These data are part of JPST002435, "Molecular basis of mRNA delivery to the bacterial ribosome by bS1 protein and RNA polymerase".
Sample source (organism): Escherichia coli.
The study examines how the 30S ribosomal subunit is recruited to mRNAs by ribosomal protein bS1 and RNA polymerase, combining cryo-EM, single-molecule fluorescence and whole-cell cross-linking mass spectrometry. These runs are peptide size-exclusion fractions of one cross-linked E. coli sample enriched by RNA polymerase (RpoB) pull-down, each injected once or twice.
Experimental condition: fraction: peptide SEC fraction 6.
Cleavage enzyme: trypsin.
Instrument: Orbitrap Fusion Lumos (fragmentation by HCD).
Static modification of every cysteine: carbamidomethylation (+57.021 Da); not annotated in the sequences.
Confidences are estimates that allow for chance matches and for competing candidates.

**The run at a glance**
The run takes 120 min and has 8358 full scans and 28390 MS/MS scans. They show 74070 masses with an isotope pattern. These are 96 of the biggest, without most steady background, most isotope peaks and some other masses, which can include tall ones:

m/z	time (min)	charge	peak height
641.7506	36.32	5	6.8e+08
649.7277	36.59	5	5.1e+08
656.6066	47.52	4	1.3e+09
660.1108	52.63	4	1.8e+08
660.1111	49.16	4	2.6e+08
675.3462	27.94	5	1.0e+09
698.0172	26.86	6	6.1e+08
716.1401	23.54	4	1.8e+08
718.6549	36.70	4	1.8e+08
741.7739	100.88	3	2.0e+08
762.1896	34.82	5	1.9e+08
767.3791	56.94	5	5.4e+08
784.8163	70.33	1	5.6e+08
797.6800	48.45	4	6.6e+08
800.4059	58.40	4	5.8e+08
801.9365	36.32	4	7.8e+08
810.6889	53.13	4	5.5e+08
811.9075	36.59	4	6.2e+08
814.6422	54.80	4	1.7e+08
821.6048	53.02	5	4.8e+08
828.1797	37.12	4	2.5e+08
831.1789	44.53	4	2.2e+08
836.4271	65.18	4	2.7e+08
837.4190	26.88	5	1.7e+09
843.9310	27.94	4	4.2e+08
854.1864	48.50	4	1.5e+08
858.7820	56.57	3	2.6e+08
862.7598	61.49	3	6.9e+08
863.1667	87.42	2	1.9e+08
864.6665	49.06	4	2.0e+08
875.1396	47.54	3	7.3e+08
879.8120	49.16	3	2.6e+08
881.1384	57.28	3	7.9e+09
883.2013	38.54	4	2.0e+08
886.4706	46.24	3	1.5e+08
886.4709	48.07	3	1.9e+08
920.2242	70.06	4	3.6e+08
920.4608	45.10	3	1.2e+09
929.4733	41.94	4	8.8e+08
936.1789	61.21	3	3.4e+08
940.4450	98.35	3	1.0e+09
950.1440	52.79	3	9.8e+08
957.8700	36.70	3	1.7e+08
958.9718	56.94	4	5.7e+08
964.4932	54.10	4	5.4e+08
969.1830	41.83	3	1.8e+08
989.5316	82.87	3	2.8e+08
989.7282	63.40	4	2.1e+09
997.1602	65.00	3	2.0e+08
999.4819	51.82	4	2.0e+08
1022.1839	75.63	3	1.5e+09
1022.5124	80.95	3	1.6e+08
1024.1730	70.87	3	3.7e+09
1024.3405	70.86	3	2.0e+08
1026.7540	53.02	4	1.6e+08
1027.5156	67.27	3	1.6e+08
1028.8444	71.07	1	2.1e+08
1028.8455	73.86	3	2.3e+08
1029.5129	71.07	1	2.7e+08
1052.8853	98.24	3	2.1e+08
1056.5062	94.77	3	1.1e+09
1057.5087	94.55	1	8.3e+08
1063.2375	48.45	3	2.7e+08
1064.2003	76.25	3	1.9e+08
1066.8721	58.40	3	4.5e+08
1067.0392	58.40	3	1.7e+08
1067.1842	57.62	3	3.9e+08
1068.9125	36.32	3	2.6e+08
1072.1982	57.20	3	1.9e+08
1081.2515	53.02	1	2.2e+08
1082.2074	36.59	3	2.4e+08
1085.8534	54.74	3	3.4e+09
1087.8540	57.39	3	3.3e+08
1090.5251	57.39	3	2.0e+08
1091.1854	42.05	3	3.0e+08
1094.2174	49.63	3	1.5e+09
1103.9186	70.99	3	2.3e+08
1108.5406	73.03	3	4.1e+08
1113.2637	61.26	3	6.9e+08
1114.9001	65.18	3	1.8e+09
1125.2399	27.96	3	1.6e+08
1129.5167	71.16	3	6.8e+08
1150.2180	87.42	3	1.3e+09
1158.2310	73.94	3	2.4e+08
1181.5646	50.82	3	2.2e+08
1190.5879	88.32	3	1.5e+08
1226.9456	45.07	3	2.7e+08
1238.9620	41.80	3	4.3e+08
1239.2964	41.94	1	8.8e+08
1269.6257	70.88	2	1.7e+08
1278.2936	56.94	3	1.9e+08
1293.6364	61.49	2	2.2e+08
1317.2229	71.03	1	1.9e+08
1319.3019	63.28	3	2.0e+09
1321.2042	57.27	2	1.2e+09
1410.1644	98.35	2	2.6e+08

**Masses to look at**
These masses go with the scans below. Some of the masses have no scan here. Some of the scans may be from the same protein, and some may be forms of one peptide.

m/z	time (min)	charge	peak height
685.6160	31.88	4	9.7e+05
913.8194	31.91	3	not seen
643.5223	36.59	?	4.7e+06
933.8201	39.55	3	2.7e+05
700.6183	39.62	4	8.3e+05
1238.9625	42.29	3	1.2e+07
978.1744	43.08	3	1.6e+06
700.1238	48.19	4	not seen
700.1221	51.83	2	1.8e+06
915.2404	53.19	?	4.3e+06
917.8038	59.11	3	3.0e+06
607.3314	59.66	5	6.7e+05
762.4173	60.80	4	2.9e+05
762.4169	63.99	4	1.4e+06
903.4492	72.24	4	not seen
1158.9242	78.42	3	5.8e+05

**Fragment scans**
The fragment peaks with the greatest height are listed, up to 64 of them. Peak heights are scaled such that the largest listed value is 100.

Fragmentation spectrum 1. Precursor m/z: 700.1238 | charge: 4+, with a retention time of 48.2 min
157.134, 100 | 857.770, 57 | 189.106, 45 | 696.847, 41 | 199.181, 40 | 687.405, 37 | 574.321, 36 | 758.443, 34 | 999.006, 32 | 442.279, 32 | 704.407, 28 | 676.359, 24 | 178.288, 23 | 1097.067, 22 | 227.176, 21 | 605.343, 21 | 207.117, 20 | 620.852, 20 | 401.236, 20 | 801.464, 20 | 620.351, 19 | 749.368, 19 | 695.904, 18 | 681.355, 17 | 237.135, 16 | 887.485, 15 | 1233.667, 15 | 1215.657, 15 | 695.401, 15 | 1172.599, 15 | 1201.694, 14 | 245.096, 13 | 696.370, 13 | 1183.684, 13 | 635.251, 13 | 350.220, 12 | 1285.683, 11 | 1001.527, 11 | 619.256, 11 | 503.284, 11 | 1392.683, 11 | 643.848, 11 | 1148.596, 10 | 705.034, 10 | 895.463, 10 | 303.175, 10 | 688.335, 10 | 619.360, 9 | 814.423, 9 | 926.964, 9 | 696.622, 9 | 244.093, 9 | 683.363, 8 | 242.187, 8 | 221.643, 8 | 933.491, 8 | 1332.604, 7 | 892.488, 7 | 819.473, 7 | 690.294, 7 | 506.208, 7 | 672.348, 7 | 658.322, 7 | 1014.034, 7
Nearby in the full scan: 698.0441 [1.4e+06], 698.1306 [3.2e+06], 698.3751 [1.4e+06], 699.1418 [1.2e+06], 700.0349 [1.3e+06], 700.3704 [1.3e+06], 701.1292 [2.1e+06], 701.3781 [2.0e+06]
Assignment: IIME(+14.02)YLDERFPHPPLMPVYPVAR (confidence 0.15); or IIMEYLDE(+14.02)RFPHPPLMPVYPVAR (confidence 0.15); or IIMEYLDER(+14.02)FPHPPLMPVYPVAR (confidence 0.05); or IIMEYLD(+14.02)ERFPHPPLMPVYPVAR (confidence 0.05)
Same sequence; the site is what is uncertain.
From: Stringent starvation protein A (sspA, P0ACA5), if the peptide is right
Fragment annotation, taking the likeliest candidate:
442.279,y4
221.643,y4 2+
605.343,y5
303.175,y5 2+
704.407,y6
801.464,y7
401.236,y7 2+
620.351,y11 2+
857.770,y21 3+
895.463,y22 3+
227.176,b2
933.491,b15 2+
999.006,b16 2+
1097.067,b18 2+
199.181,a2
620.852,y11 2+ isotope

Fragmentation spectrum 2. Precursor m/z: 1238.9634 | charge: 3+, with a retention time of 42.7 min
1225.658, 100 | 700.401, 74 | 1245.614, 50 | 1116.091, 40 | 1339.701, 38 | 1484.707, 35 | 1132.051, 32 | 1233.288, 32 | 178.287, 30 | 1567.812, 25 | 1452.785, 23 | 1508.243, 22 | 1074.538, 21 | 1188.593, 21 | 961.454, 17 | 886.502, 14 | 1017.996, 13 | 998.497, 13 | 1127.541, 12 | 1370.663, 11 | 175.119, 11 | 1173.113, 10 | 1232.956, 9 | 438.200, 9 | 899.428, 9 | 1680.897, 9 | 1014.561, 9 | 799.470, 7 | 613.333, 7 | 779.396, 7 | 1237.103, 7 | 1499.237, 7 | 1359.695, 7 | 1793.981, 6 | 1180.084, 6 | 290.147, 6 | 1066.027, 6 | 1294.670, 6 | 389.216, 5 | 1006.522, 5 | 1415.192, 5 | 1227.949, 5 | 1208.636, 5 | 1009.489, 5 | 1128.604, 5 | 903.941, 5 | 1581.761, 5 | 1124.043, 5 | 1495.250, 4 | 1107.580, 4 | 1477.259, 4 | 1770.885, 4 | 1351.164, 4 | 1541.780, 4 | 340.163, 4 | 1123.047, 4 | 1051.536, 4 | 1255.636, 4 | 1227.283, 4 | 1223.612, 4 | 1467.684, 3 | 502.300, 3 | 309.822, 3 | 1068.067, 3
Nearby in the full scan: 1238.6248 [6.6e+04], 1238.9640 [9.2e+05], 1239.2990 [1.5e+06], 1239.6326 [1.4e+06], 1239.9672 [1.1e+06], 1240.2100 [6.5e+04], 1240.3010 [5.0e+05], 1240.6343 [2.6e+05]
Assignment: GVSFEIEHVEKDNPPQDLIDLNPNQSVPTLVDR (confidence 0.99)
From: Stringent starvation protein A (sspA, P0ACA5)
Fragment annotation:
175.119,y1
290.147,y2
389.216,y3
502.300,y4
700.401,y6
799.470,y7
886.502,y8
1014.561,y9
1128.604,y10
1225.658,y11
613.333,y11 2+
1339.701,y12
1452.785,y13
1567.812,y14
1680.897,y15
1793.981,y16
1116.091,y20 2+
1173.113,y21 2+
1294.670,y23 2+
1477.259,y26 2+
1541.780,y27 2+
899.428,b8
998.497,b9
1127.541,b10
1255.636,b11
1370.663,b12
1484.707,b13
1581.761,b14
903.941,b16 2+
961.454,b17 2+
1017.996,b18 2+
1074.538,b19 2+
1132.051,b20 2+
1188.593,b21 2+
1245.614,b22 2+
1351.164,b24 2+
1415.192,b25 2+
1508.243,b27 2+
1770.885,b32 2+
1208.636,y11-NH3
1107.580,y20-NH3 2+
1467.684,b13-NH3
1009.489,b18-NH3 2+
1066.027,b19-NH3 2+
1123.047,b20-H2O 2+
1180.084,b21-NH3 2+
1237.103,b22-NH3 2+
1499.237,b27-H2O 2+
1232.956,precursor-H2O 3+
1233.288,precursor-NH3 3+
340.163,internal PNQ
438.200,internal PPQD

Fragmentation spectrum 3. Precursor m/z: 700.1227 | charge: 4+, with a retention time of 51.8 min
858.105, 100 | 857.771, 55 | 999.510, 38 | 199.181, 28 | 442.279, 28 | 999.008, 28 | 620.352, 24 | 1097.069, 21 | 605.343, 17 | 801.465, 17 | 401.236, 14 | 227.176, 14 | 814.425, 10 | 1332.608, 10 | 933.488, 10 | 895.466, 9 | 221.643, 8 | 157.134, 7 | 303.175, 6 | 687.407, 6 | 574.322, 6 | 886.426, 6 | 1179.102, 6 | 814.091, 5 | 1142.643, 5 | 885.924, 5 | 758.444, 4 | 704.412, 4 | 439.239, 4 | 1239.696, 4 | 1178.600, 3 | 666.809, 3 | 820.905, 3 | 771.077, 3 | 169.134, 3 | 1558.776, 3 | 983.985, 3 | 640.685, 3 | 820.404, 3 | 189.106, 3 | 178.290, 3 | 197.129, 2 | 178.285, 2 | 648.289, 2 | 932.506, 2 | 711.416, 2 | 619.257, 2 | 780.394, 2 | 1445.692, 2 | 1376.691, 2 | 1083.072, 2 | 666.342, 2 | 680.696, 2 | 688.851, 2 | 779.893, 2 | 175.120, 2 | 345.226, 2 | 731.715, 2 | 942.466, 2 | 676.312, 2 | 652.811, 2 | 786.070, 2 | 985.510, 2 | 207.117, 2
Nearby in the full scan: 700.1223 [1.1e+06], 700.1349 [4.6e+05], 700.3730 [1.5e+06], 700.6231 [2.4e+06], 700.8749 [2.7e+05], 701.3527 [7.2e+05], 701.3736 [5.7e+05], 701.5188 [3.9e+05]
Assignment: IIMEYLDE(+14.02)RFPHPPLMPVYPVAR (confidence 0.30); or IIME(+14.02)YLDERFPHPPLMPVYPVAR (confidence 0.30); or IIMEYLDER(+14.02)FPHPPLMPVYPVAR (confidence 0.15); or IIMEYLD(+14.02)ERFPHPPLMPVYPVAR (confidence 0.15)
Same sequence; the site is what is uncertain.
From: Stringent starvation protein A (sspA, P0ACA5)
Fragment annotation, taking the likeliest candidate:
175.120,y1
345.226,y3
442.279,y4
221.643,y4 2+
605.343,y5
303.175,y5 2+
704.412,y6
801.465,y7
401.236,y7 2+
932.506,y8
1142.643,y10
1239.696,y11
620.352,y11 2+
640.685,y16 3+
771.077,y19 3+
814.091,y20 3+
857.771,y21 3+
895.466,y22 3+
227.176,b2
1558.776,b12
779.893,b12 2+
933.488,b15 2+
999.008,b16 2+
666.342,b16 3+
1097.069,b18 2+
731.715,b18 3+
1178.600,b19 2+
786.070,b19 3+
199.181,a2
169.134,internal PV-CO
197.129,internal PV
439.239,internal PPLM
780.394,b12 2+ isotope
814.425,y20 3+ isotope
858.105,y21 3+ isotope
999.510,b16 2+ isotope
1179.102,b19 2+ isotope

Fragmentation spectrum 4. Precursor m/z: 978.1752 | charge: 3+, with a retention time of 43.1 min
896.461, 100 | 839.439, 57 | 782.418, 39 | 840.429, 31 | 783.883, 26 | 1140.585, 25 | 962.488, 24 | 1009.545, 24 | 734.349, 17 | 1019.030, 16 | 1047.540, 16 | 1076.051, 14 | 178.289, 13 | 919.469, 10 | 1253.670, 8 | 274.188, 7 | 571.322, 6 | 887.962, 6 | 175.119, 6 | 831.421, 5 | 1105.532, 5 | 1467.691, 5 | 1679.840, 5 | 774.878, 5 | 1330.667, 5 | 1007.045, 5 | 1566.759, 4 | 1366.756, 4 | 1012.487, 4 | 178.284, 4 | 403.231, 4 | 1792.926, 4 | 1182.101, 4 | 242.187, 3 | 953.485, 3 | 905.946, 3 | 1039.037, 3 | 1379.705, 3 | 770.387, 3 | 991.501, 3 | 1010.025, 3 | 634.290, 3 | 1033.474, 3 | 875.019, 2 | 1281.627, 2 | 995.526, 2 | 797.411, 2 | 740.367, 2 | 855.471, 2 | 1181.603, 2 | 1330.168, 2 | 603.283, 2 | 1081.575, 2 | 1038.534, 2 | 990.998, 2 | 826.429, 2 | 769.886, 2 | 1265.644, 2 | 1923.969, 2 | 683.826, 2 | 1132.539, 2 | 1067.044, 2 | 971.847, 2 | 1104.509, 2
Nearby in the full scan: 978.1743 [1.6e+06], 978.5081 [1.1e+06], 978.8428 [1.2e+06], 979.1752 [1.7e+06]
Assignment: SLYAGAAHGPSPTAGEVLIMLGGPNPAEVR (confidence 0.99)
From: Bacterial microcompartment shell protein EutL (eutL, P76541)
Fragment annotation:
175.119,y1
274.188,y2
403.231,y3
571.322,y5
782.418,y7
839.439,y8
896.461,y9
1009.545,y10
1140.585,y11
1253.670,y12
1366.756,y13
1081.575,y22 2+
1012.487,b11
1281.627,b14
1467.691,b16
734.349,b16 2+
1566.759,b17
783.883,b17 2+
1679.840,b18
840.429,b18 2+
1792.926,b19
1923.969,b20
962.488,b20 2+
1019.030,b21 2+
1047.540,b22 2+
1076.051,b23 2+
1181.603,b25 2+
1265.644,b27 2+
1330.168,b28 2+
1379.705,b29 2+
995.526,y20-H2O 2+
774.878,b17-H2O 2+
831.421,b18-H2O 2+
887.962,b19-H2O 2+
953.485,b20-H2O 2+
1010.025,b21-H2O 2+
1038.534,b22-H2O 2+
1067.044,b23-H2O 2+
1039.037,b22-H2O 2+ isotope
1182.101,b25 2+ isotope
1330.667,b28 2+ isotope

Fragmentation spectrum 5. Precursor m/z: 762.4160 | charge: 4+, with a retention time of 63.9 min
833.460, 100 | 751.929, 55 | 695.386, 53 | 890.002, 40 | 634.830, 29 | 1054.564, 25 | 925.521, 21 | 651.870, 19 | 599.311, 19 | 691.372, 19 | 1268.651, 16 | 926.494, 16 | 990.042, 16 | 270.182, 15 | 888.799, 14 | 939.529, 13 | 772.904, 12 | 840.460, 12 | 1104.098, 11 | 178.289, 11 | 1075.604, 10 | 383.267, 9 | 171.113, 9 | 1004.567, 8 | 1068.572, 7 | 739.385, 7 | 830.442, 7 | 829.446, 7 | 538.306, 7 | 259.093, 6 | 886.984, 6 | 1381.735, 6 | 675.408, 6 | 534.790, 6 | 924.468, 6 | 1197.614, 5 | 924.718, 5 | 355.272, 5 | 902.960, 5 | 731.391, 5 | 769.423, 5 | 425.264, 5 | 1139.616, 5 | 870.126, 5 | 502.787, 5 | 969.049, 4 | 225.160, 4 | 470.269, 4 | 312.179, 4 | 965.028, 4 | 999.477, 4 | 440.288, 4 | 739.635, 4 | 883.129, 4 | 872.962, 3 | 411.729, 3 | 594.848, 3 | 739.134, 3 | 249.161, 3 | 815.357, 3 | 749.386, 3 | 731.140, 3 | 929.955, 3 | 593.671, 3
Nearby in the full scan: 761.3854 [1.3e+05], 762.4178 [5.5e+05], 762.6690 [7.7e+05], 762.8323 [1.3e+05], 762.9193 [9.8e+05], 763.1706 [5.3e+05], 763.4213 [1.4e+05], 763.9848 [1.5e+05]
Assignment: VAVIGGGNTAVEEALYLSNIASE(+14.02)VHLIHR (confidence 0.85)
From: Thioredoxin reductase (trxB, P0A9P5)
Fragment annotation:
312.179,y2
425.264,y3
675.408,y5
1004.567,y8
502.787,y8 2+
1075.604,y9
538.306,y9 2+
594.848,y10 2+
651.870,y11 2+
695.386,y12 2+
751.929,y13 2+
833.460,y14 2+
890.002,y15 2+
593.671,y15 3+
925.521,y16 2+
990.042,y17 2+
1054.564,y18 2+
1104.098,y19 2+
1139.616,y20 2+
888.799,y25 3+
926.494,y26 3+
171.113,b2
270.182,b3
383.267,b4
440.288,b5
769.423,b9
840.460,b10
939.529,b11
1068.572,b12
1197.614,b13
1268.651,b14
1381.735,b15
355.272,a4
259.093,internal EE

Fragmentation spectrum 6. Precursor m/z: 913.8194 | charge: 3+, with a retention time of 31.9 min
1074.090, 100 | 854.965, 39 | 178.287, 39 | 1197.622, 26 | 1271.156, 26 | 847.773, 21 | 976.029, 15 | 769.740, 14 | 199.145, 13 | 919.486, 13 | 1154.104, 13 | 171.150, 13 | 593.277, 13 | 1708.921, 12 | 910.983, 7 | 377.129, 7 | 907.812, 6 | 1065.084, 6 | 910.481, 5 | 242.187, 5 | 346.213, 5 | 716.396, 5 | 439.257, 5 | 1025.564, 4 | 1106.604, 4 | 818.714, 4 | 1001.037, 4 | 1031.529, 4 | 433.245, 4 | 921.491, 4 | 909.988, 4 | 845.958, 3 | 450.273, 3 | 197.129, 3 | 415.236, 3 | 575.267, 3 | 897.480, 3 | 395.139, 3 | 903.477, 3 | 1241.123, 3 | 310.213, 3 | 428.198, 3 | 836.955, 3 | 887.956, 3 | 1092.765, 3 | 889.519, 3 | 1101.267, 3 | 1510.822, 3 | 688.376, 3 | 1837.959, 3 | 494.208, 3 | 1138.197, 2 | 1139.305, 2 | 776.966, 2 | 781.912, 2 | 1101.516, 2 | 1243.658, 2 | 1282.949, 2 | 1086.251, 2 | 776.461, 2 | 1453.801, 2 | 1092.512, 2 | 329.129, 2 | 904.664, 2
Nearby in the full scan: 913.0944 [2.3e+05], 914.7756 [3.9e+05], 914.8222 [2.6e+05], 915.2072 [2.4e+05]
Assignment: VVFSCPVLEPTGPLHTQFGYHIIK (confidence 0.99)
From: Peptidyl-prolyl cis-trans isomerase C (ppiC, P0A9L7)
Fragment annotation:
1106.604,y9
1243.658,y10
1453.801,y12
1510.822,y13
1708.921,y15
854.965,y15 2+
1837.959,y16
919.486,y16 2+
976.029,y17 2+
1025.564,y18 2+
1074.090,y19 2+
1154.104,y20 2+
1197.622,y21 2+
1271.156,y22 2+
847.773,y22 3+
199.145,b2
346.213,b3
433.245,b4
593.277,b5
1031.529,b9
242.187,y2-H2O
845.958,y15-H2O 2+
910.481,y16-H2O 2+
1065.084,y19-H2O 2+
415.236,b4-H2O
575.267,b5-H2O
171.150,a2
907.812,precursor-H2O 3+
197.129,internal PV
310.213,internal PVL
377.129,internal FSC-H2O
395.139,internal FSC
439.257,internal PVLE
494.208,internal VFSC
910.983,y16-H2O 2+ isotope

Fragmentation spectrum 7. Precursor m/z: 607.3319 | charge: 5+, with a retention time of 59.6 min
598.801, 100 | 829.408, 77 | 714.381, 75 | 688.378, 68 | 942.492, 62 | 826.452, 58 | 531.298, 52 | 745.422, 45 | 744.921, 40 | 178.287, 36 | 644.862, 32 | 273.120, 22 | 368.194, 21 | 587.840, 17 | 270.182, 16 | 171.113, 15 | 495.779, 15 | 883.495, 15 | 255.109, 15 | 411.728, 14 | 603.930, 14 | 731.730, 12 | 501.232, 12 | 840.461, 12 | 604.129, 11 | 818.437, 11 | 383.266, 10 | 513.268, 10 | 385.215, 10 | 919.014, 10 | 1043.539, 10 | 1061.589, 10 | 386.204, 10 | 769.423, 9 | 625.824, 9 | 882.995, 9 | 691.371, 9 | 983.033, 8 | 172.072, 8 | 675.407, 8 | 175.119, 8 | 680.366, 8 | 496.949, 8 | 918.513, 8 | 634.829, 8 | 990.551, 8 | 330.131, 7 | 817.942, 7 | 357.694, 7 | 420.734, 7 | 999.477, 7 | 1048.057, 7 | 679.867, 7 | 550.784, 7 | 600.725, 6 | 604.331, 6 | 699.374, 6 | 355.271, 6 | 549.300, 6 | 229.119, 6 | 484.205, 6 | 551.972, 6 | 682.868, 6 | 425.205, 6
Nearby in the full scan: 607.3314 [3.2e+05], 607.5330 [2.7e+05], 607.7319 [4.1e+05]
Relative to scan 5, this peptide measures about 14.01 Da lighter. Recurring here: scan 5's b2, b3, b4, b9, b10 and y5. Moved by the same mass, divided by the ion's charge: scan 5's y8 to 990.551, y8 2+ to 495.779, y9 to 1061.589, y9 2+ to 531.298, y10 2+ to 587.840.
Assignment: VAVIGGGNTAVEEALYLSNIASEVHLIHR (confidence 0.99)
From: Thioredoxin reductase (trxB, P0A9P5)
Fragment annotation:
175.119,y1
675.407,y5
990.551,y8
495.779,y8 2+
1061.589,y9
531.298,y9 2+
587.840,y10 2+
644.862,y11 2+
688.378,y12 2+
744.921,y13 2+
496.949,y13 3+
826.452,y14 2+
882.995,y15 2+
918.513,y16 2+
983.033,y17 2+
731.730,y19 3+
171.113,b2
270.182,b3
383.266,b4
769.423,b9
840.461,b10
679.867,y12-NH3 2+
817.942,y14-NH3 2+
355.271,a4
603.930,precursor-NH3 5+
172.072,internal GGG
255.109,internal GNT-H2O
273.120,internal GNT
330.131,internal EEA
386.204,internal NTAV
604.129,precursor-NH3 5+ isotope
604.331,precursor-NH3 5+ 2nd isotope
680.366,y12-NH3 2+ isotope
745.422,y13 2+ isotope
818.437,y14-NH3 2+ isotope
883.495,y15 2+ isotope
919.014,y16 2+ isotope

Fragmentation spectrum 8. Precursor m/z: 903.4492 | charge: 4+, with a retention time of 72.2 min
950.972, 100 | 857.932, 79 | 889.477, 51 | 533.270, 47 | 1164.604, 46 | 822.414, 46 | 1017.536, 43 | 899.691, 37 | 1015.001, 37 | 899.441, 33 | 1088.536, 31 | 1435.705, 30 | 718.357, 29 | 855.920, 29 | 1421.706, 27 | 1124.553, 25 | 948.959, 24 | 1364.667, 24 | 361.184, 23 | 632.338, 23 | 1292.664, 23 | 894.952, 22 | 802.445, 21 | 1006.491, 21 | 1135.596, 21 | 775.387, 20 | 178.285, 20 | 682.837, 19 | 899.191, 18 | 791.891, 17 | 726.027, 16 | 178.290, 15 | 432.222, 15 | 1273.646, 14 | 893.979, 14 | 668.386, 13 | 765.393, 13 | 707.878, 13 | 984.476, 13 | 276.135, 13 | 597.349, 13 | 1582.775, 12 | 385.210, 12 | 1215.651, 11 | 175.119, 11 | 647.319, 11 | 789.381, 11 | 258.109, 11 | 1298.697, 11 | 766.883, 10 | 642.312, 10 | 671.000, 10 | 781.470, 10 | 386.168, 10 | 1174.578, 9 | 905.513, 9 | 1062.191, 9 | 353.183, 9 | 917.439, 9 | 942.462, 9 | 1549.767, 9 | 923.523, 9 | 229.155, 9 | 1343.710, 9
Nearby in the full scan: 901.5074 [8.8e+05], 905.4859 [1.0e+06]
Assignment: AGLDAMIAHIENGAAFQWANDAQDTAFLAHVVSR (confidence 0.90)
From: Bacterial microcompartment shell protein EutL (eutL, P76541)
Fragment annotation:
175.119,y1
597.349,y5
668.386,y6
781.470,y7
1215.651,y11
1343.710,y12
707.878,y13 2+
765.393,y14 2+
822.414,y15 2+
857.932,y16 2+
950.972,y17 2+
1015.001,y18 2+
1088.536,y19 2+
726.027,y19 3+
647.319,b13 2+
1364.667,b14
682.837,b14 2+
1435.705,b15
718.357,b15 2+
1582.775,b16
791.891,b16 2+
855.920,b17 2+
948.959,b18 2+
984.476,b19 2+
942.462,y17-NH3 2+
1006.491,y18-NH3 2+
899.191,precursor-NH3 4+
276.135,internal FQ
899.441,precursor-NH3 4+ isotope
899.691,precursor-NH3 4+ 2nd isotope

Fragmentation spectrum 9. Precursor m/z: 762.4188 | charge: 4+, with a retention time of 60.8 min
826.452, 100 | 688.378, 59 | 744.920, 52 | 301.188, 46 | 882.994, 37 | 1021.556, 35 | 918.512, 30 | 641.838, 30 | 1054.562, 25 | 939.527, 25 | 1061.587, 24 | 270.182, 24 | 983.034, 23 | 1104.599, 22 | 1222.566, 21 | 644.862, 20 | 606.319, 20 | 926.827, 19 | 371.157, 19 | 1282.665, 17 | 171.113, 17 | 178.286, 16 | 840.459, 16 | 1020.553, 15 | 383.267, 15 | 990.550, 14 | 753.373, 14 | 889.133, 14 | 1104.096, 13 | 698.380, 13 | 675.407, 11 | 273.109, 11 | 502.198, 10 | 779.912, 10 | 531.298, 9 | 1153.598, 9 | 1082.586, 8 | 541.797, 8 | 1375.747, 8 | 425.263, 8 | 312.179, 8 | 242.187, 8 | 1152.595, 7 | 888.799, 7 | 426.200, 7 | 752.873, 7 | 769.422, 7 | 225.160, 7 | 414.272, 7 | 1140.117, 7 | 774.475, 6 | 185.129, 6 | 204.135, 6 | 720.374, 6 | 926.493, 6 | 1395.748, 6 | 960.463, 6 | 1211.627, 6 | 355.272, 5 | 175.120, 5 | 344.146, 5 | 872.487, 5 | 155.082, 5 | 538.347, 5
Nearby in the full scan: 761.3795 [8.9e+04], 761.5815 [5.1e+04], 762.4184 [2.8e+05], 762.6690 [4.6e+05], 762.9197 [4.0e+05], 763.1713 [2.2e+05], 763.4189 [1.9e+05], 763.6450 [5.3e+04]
Same precursor as scan 5, but 3 min earlier. A modification may sit on another residue here, which would move the fragments between the two sites. Shared peaks include scan 5's b11, y2, y3, y5, y18 2+, y19 2+, y25 3+ and y26 3+.
Assignment: VAVIGGGNTAVE(+14.02)EALYLSNIASEVHLIHR (confidence 0.90)
From: Thioredoxin reductase (trxB, P0A9P5)
Fragment annotation:
175.120,y1
312.179,y2
425.263,y3
538.347,y4
675.407,y5
774.475,y6
990.550,y8
1061.587,y9
531.298,y9 2+
644.862,y11 2+
1375.747,y12
688.378,y12 2+
744.920,y13 2+
826.452,y14 2+
882.994,y15 2+
918.512,y16 2+
983.034,y17 2+
1054.562,y18 2+
1104.096,y19 2+
888.799,y25 3+
926.493,y26 3+
171.113,b2
270.182,b3
383.267,b4
769.422,b9
840.459,b10
939.527,b11
1082.586,b12
1211.627,b13
1282.665,b14
1395.748,b15
242.187,a3
355.272,a4
185.129,internal AL
273.109,internal E(+14.02)E
344.146,internal E(+14.02)EA
889.133,y25 3+ isotope
926.827,y26 3+ isotope
1104.599,y19 2+ isotope

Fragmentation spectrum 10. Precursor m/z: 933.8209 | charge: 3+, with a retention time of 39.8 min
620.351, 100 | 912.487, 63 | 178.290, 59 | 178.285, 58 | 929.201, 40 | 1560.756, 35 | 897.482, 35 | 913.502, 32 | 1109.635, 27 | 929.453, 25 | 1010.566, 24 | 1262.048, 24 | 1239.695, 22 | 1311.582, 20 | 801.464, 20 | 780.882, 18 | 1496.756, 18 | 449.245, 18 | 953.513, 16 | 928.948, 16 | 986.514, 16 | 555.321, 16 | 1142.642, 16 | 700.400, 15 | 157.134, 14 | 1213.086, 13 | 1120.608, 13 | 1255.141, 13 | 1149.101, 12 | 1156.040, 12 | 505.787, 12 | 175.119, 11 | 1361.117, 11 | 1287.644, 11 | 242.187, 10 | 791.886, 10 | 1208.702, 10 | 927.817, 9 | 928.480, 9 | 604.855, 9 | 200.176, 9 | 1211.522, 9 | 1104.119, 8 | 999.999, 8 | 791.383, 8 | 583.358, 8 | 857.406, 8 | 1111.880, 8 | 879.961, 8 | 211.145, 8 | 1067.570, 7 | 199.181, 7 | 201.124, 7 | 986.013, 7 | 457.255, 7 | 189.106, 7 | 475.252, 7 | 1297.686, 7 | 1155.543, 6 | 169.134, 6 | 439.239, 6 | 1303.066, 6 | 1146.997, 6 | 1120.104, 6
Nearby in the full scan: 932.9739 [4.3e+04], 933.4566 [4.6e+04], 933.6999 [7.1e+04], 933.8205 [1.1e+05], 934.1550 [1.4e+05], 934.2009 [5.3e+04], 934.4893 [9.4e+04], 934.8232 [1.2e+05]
Assignment: IIM(+15.99)EYLDERFPHPPLMPVYPVAR (confidence 0.90)
From: Stringent starvation protein A (sspA, P0ACA5)
Fragment annotation:
175.119,y1
801.464,y7
1142.642,y10
1239.695,y11
620.351,y11 2+
953.513,y16 2+
1067.570,y18 2+
1149.101,y19 2+
1560.756,b12
780.882,b12 2+
999.999,b16 2+
1496.756,b12-CH4SO
199.181,a2
912.487,precursor-CH4SO 3+
927.817,precursor-H2O 3+
439.239,internal PPLM

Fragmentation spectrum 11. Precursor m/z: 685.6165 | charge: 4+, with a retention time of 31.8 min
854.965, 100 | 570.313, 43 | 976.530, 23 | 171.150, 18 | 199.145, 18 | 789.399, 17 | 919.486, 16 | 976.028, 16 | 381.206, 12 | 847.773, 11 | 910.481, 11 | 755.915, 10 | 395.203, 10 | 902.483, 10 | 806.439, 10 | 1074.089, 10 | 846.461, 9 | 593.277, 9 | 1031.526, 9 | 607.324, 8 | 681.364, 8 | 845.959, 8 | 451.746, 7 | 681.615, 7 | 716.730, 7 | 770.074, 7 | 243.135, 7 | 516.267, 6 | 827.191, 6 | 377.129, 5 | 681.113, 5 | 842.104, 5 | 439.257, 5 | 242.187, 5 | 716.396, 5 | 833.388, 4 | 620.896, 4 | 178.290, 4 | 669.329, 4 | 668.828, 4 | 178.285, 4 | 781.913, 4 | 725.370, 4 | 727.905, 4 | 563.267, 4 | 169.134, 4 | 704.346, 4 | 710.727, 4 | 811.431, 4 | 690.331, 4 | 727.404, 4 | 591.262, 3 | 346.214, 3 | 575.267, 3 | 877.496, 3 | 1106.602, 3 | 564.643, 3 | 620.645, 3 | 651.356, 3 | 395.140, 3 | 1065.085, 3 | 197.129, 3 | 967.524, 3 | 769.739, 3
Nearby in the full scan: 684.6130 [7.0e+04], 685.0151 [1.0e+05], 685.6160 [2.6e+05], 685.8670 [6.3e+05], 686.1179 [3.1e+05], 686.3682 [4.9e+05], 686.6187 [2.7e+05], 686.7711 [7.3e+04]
Same neutral mass as scan 6, at another charge and at about the same time. Recurring here: scan 6's b5, b9, y9, y15 2+, y16 2+, y17 2+, y19 2+ and y22 3+.
Assignment: VVFSCPVLEPTGPLHTQFGYHIIK (confidence 0.99)
From: Peptidyl-prolyl cis-trans isomerase C (ppiC, P0A9L7)
Fragment annotation:
877.496,y7
1106.602,y9
727.404,y12 2+
755.915,y13 2+
806.439,y14 2+
854.965,y15 2+
570.313,y15 3+
919.486,y16 2+
976.028,y17 2+
1074.089,y19 2+
716.396,y19 3+
769.739,y20 3+
847.773,y22 3+
199.145,b2
346.214,b3
593.277,b5
690.331,b6
789.399,b7
902.483,b8
1031.526,b9
242.187,y2-H2O
845.959,y15-H2O 2+
910.481,y16-H2O 2+
967.524,y17-NH3 2+
1065.085,y19-H2O 2+
575.267,b5-H2O
171.150,a2
681.113,precursor-H2O 4+
681.364,precursor-NH3 4+
169.134,internal PV-CO
197.129,internal PV
243.135,internal LE
377.129,internal FSC-H2O
395.140,internal FSC
439.257,internal PVLE
681.615,precursor-NH3 4+ isotope
716.730,y19 3+ isotope
727.905,y12 2+ isotope
770.074,y20 3+ isotope
846.461,y15-H2O 2+ isotope
976.530,y17 2+ isotope

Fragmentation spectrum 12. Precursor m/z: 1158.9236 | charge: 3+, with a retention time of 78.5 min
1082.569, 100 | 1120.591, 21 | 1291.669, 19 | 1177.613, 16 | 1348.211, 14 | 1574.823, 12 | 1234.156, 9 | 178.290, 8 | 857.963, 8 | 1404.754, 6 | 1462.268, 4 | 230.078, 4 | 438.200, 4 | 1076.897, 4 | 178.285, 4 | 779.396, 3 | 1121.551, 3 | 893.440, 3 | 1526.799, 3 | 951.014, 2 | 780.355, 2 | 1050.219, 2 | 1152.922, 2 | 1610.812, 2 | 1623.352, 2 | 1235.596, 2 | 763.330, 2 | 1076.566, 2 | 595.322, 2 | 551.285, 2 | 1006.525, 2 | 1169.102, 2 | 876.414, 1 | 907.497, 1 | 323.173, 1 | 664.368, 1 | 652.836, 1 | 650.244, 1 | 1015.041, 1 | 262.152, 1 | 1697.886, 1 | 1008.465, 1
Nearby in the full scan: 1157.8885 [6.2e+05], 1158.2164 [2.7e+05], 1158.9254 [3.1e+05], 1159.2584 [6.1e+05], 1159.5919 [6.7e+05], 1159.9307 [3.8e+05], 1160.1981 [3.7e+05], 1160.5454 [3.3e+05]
Assignment: DNPPQDLIDLNPNQSVPTLVDRELTLWESR (confidence 0.99)
From: Stringent starvation protein A (sspA, P0ACA5)
Fragment annotation:
262.152,y2
595.322,y9 2+
652.836,y10 2+
857.963,y14 2+
907.497,y15 2+
951.014,y16 2+
1015.041,y17 2+
1120.591,y19 2+
1177.613,y20 2+
1234.156,y21 2+
1291.669,y22 2+
1348.211,y23 2+
1404.754,y24 2+
1462.268,y25 2+
1574.823,y27 2+
1050.219,y27 3+
1623.352,y28 2+
1082.569,y28 3+
230.078,b2
780.355,b7
893.440,b8
1008.465,b9
1121.551,b10
1235.596,b11
1697.886,y14-NH3
1006.525,y17-NH3 2+
1169.102,y20-NH3 2+
650.244,b6-NH3
763.330,b7-NH3
876.414,b8-NH3
1152.922,precursor-H2O 3+
323.173,internal PPQ
438.200,internal PPQD
551.285,internal PPQDL
664.368,internal PPQDLI

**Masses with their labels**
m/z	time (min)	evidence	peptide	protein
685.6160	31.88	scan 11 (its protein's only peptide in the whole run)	VVFSCPVLEPTGPLHTQFGYHIIK	ppiC (rests on one peptide)
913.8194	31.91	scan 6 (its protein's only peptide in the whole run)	VVFSCPVLEPTGPLHTQFGYHIIK	ppiC (rests on one peptide)
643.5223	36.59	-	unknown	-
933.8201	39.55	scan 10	IIM(+15.99)EYLDERFPHPPLMPVYPVAR	sspA
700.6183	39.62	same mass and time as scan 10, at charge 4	IIM(+15.99)EYLDERFPHPPLMPVYPVAR	sspA
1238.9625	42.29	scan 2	GVSFEIEHVEKDNPPQDLIDLNPNQSVPTLVDR	sspA
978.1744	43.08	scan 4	SLYAGAAHGPSPTAGEVLIMLGGPNPAEVR	eutL
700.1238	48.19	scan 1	IIME(+14.02)YLDERFPHPPLMPVYPVAR (only a guess)	sspA, if the peptide is right
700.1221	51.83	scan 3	IIMEYLDE(+14.02)RFPHPPLMPVYPVAR (site uncertain)	sspA
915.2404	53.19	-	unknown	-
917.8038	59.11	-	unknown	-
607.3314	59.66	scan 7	VAVIGGGNTAVEEALYLSNIASEVHLIHR	trxB
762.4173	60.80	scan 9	VAVIGGGNTAVE(+14.02)EALYLSNIASEVHLIHR	trxB
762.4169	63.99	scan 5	VAVIGGGNTAVEEALYLSNIASE(+14.02)VHLIHR	trxB
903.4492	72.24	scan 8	AGLDAMIAHIENGAAFQWANDAQDTAFLAHVVSR	eutL
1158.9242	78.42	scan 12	DNPPQDLIDLNPNQSVPTLVDRELTLWESR	sspA

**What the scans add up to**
- Scans 2, 3, 10 and 12: 3 peptides of Stringent starvation protein A (sspA, P0ACA5). These scans cover residues 33-96 of its 212 residues. Scan 1 may belong here too.
- Scans 4 and 8: 2 peptides of Bacterial microcompartment shell protein EutL (eutL, P76541). These scans cover residues 68-131 of its 219 residues.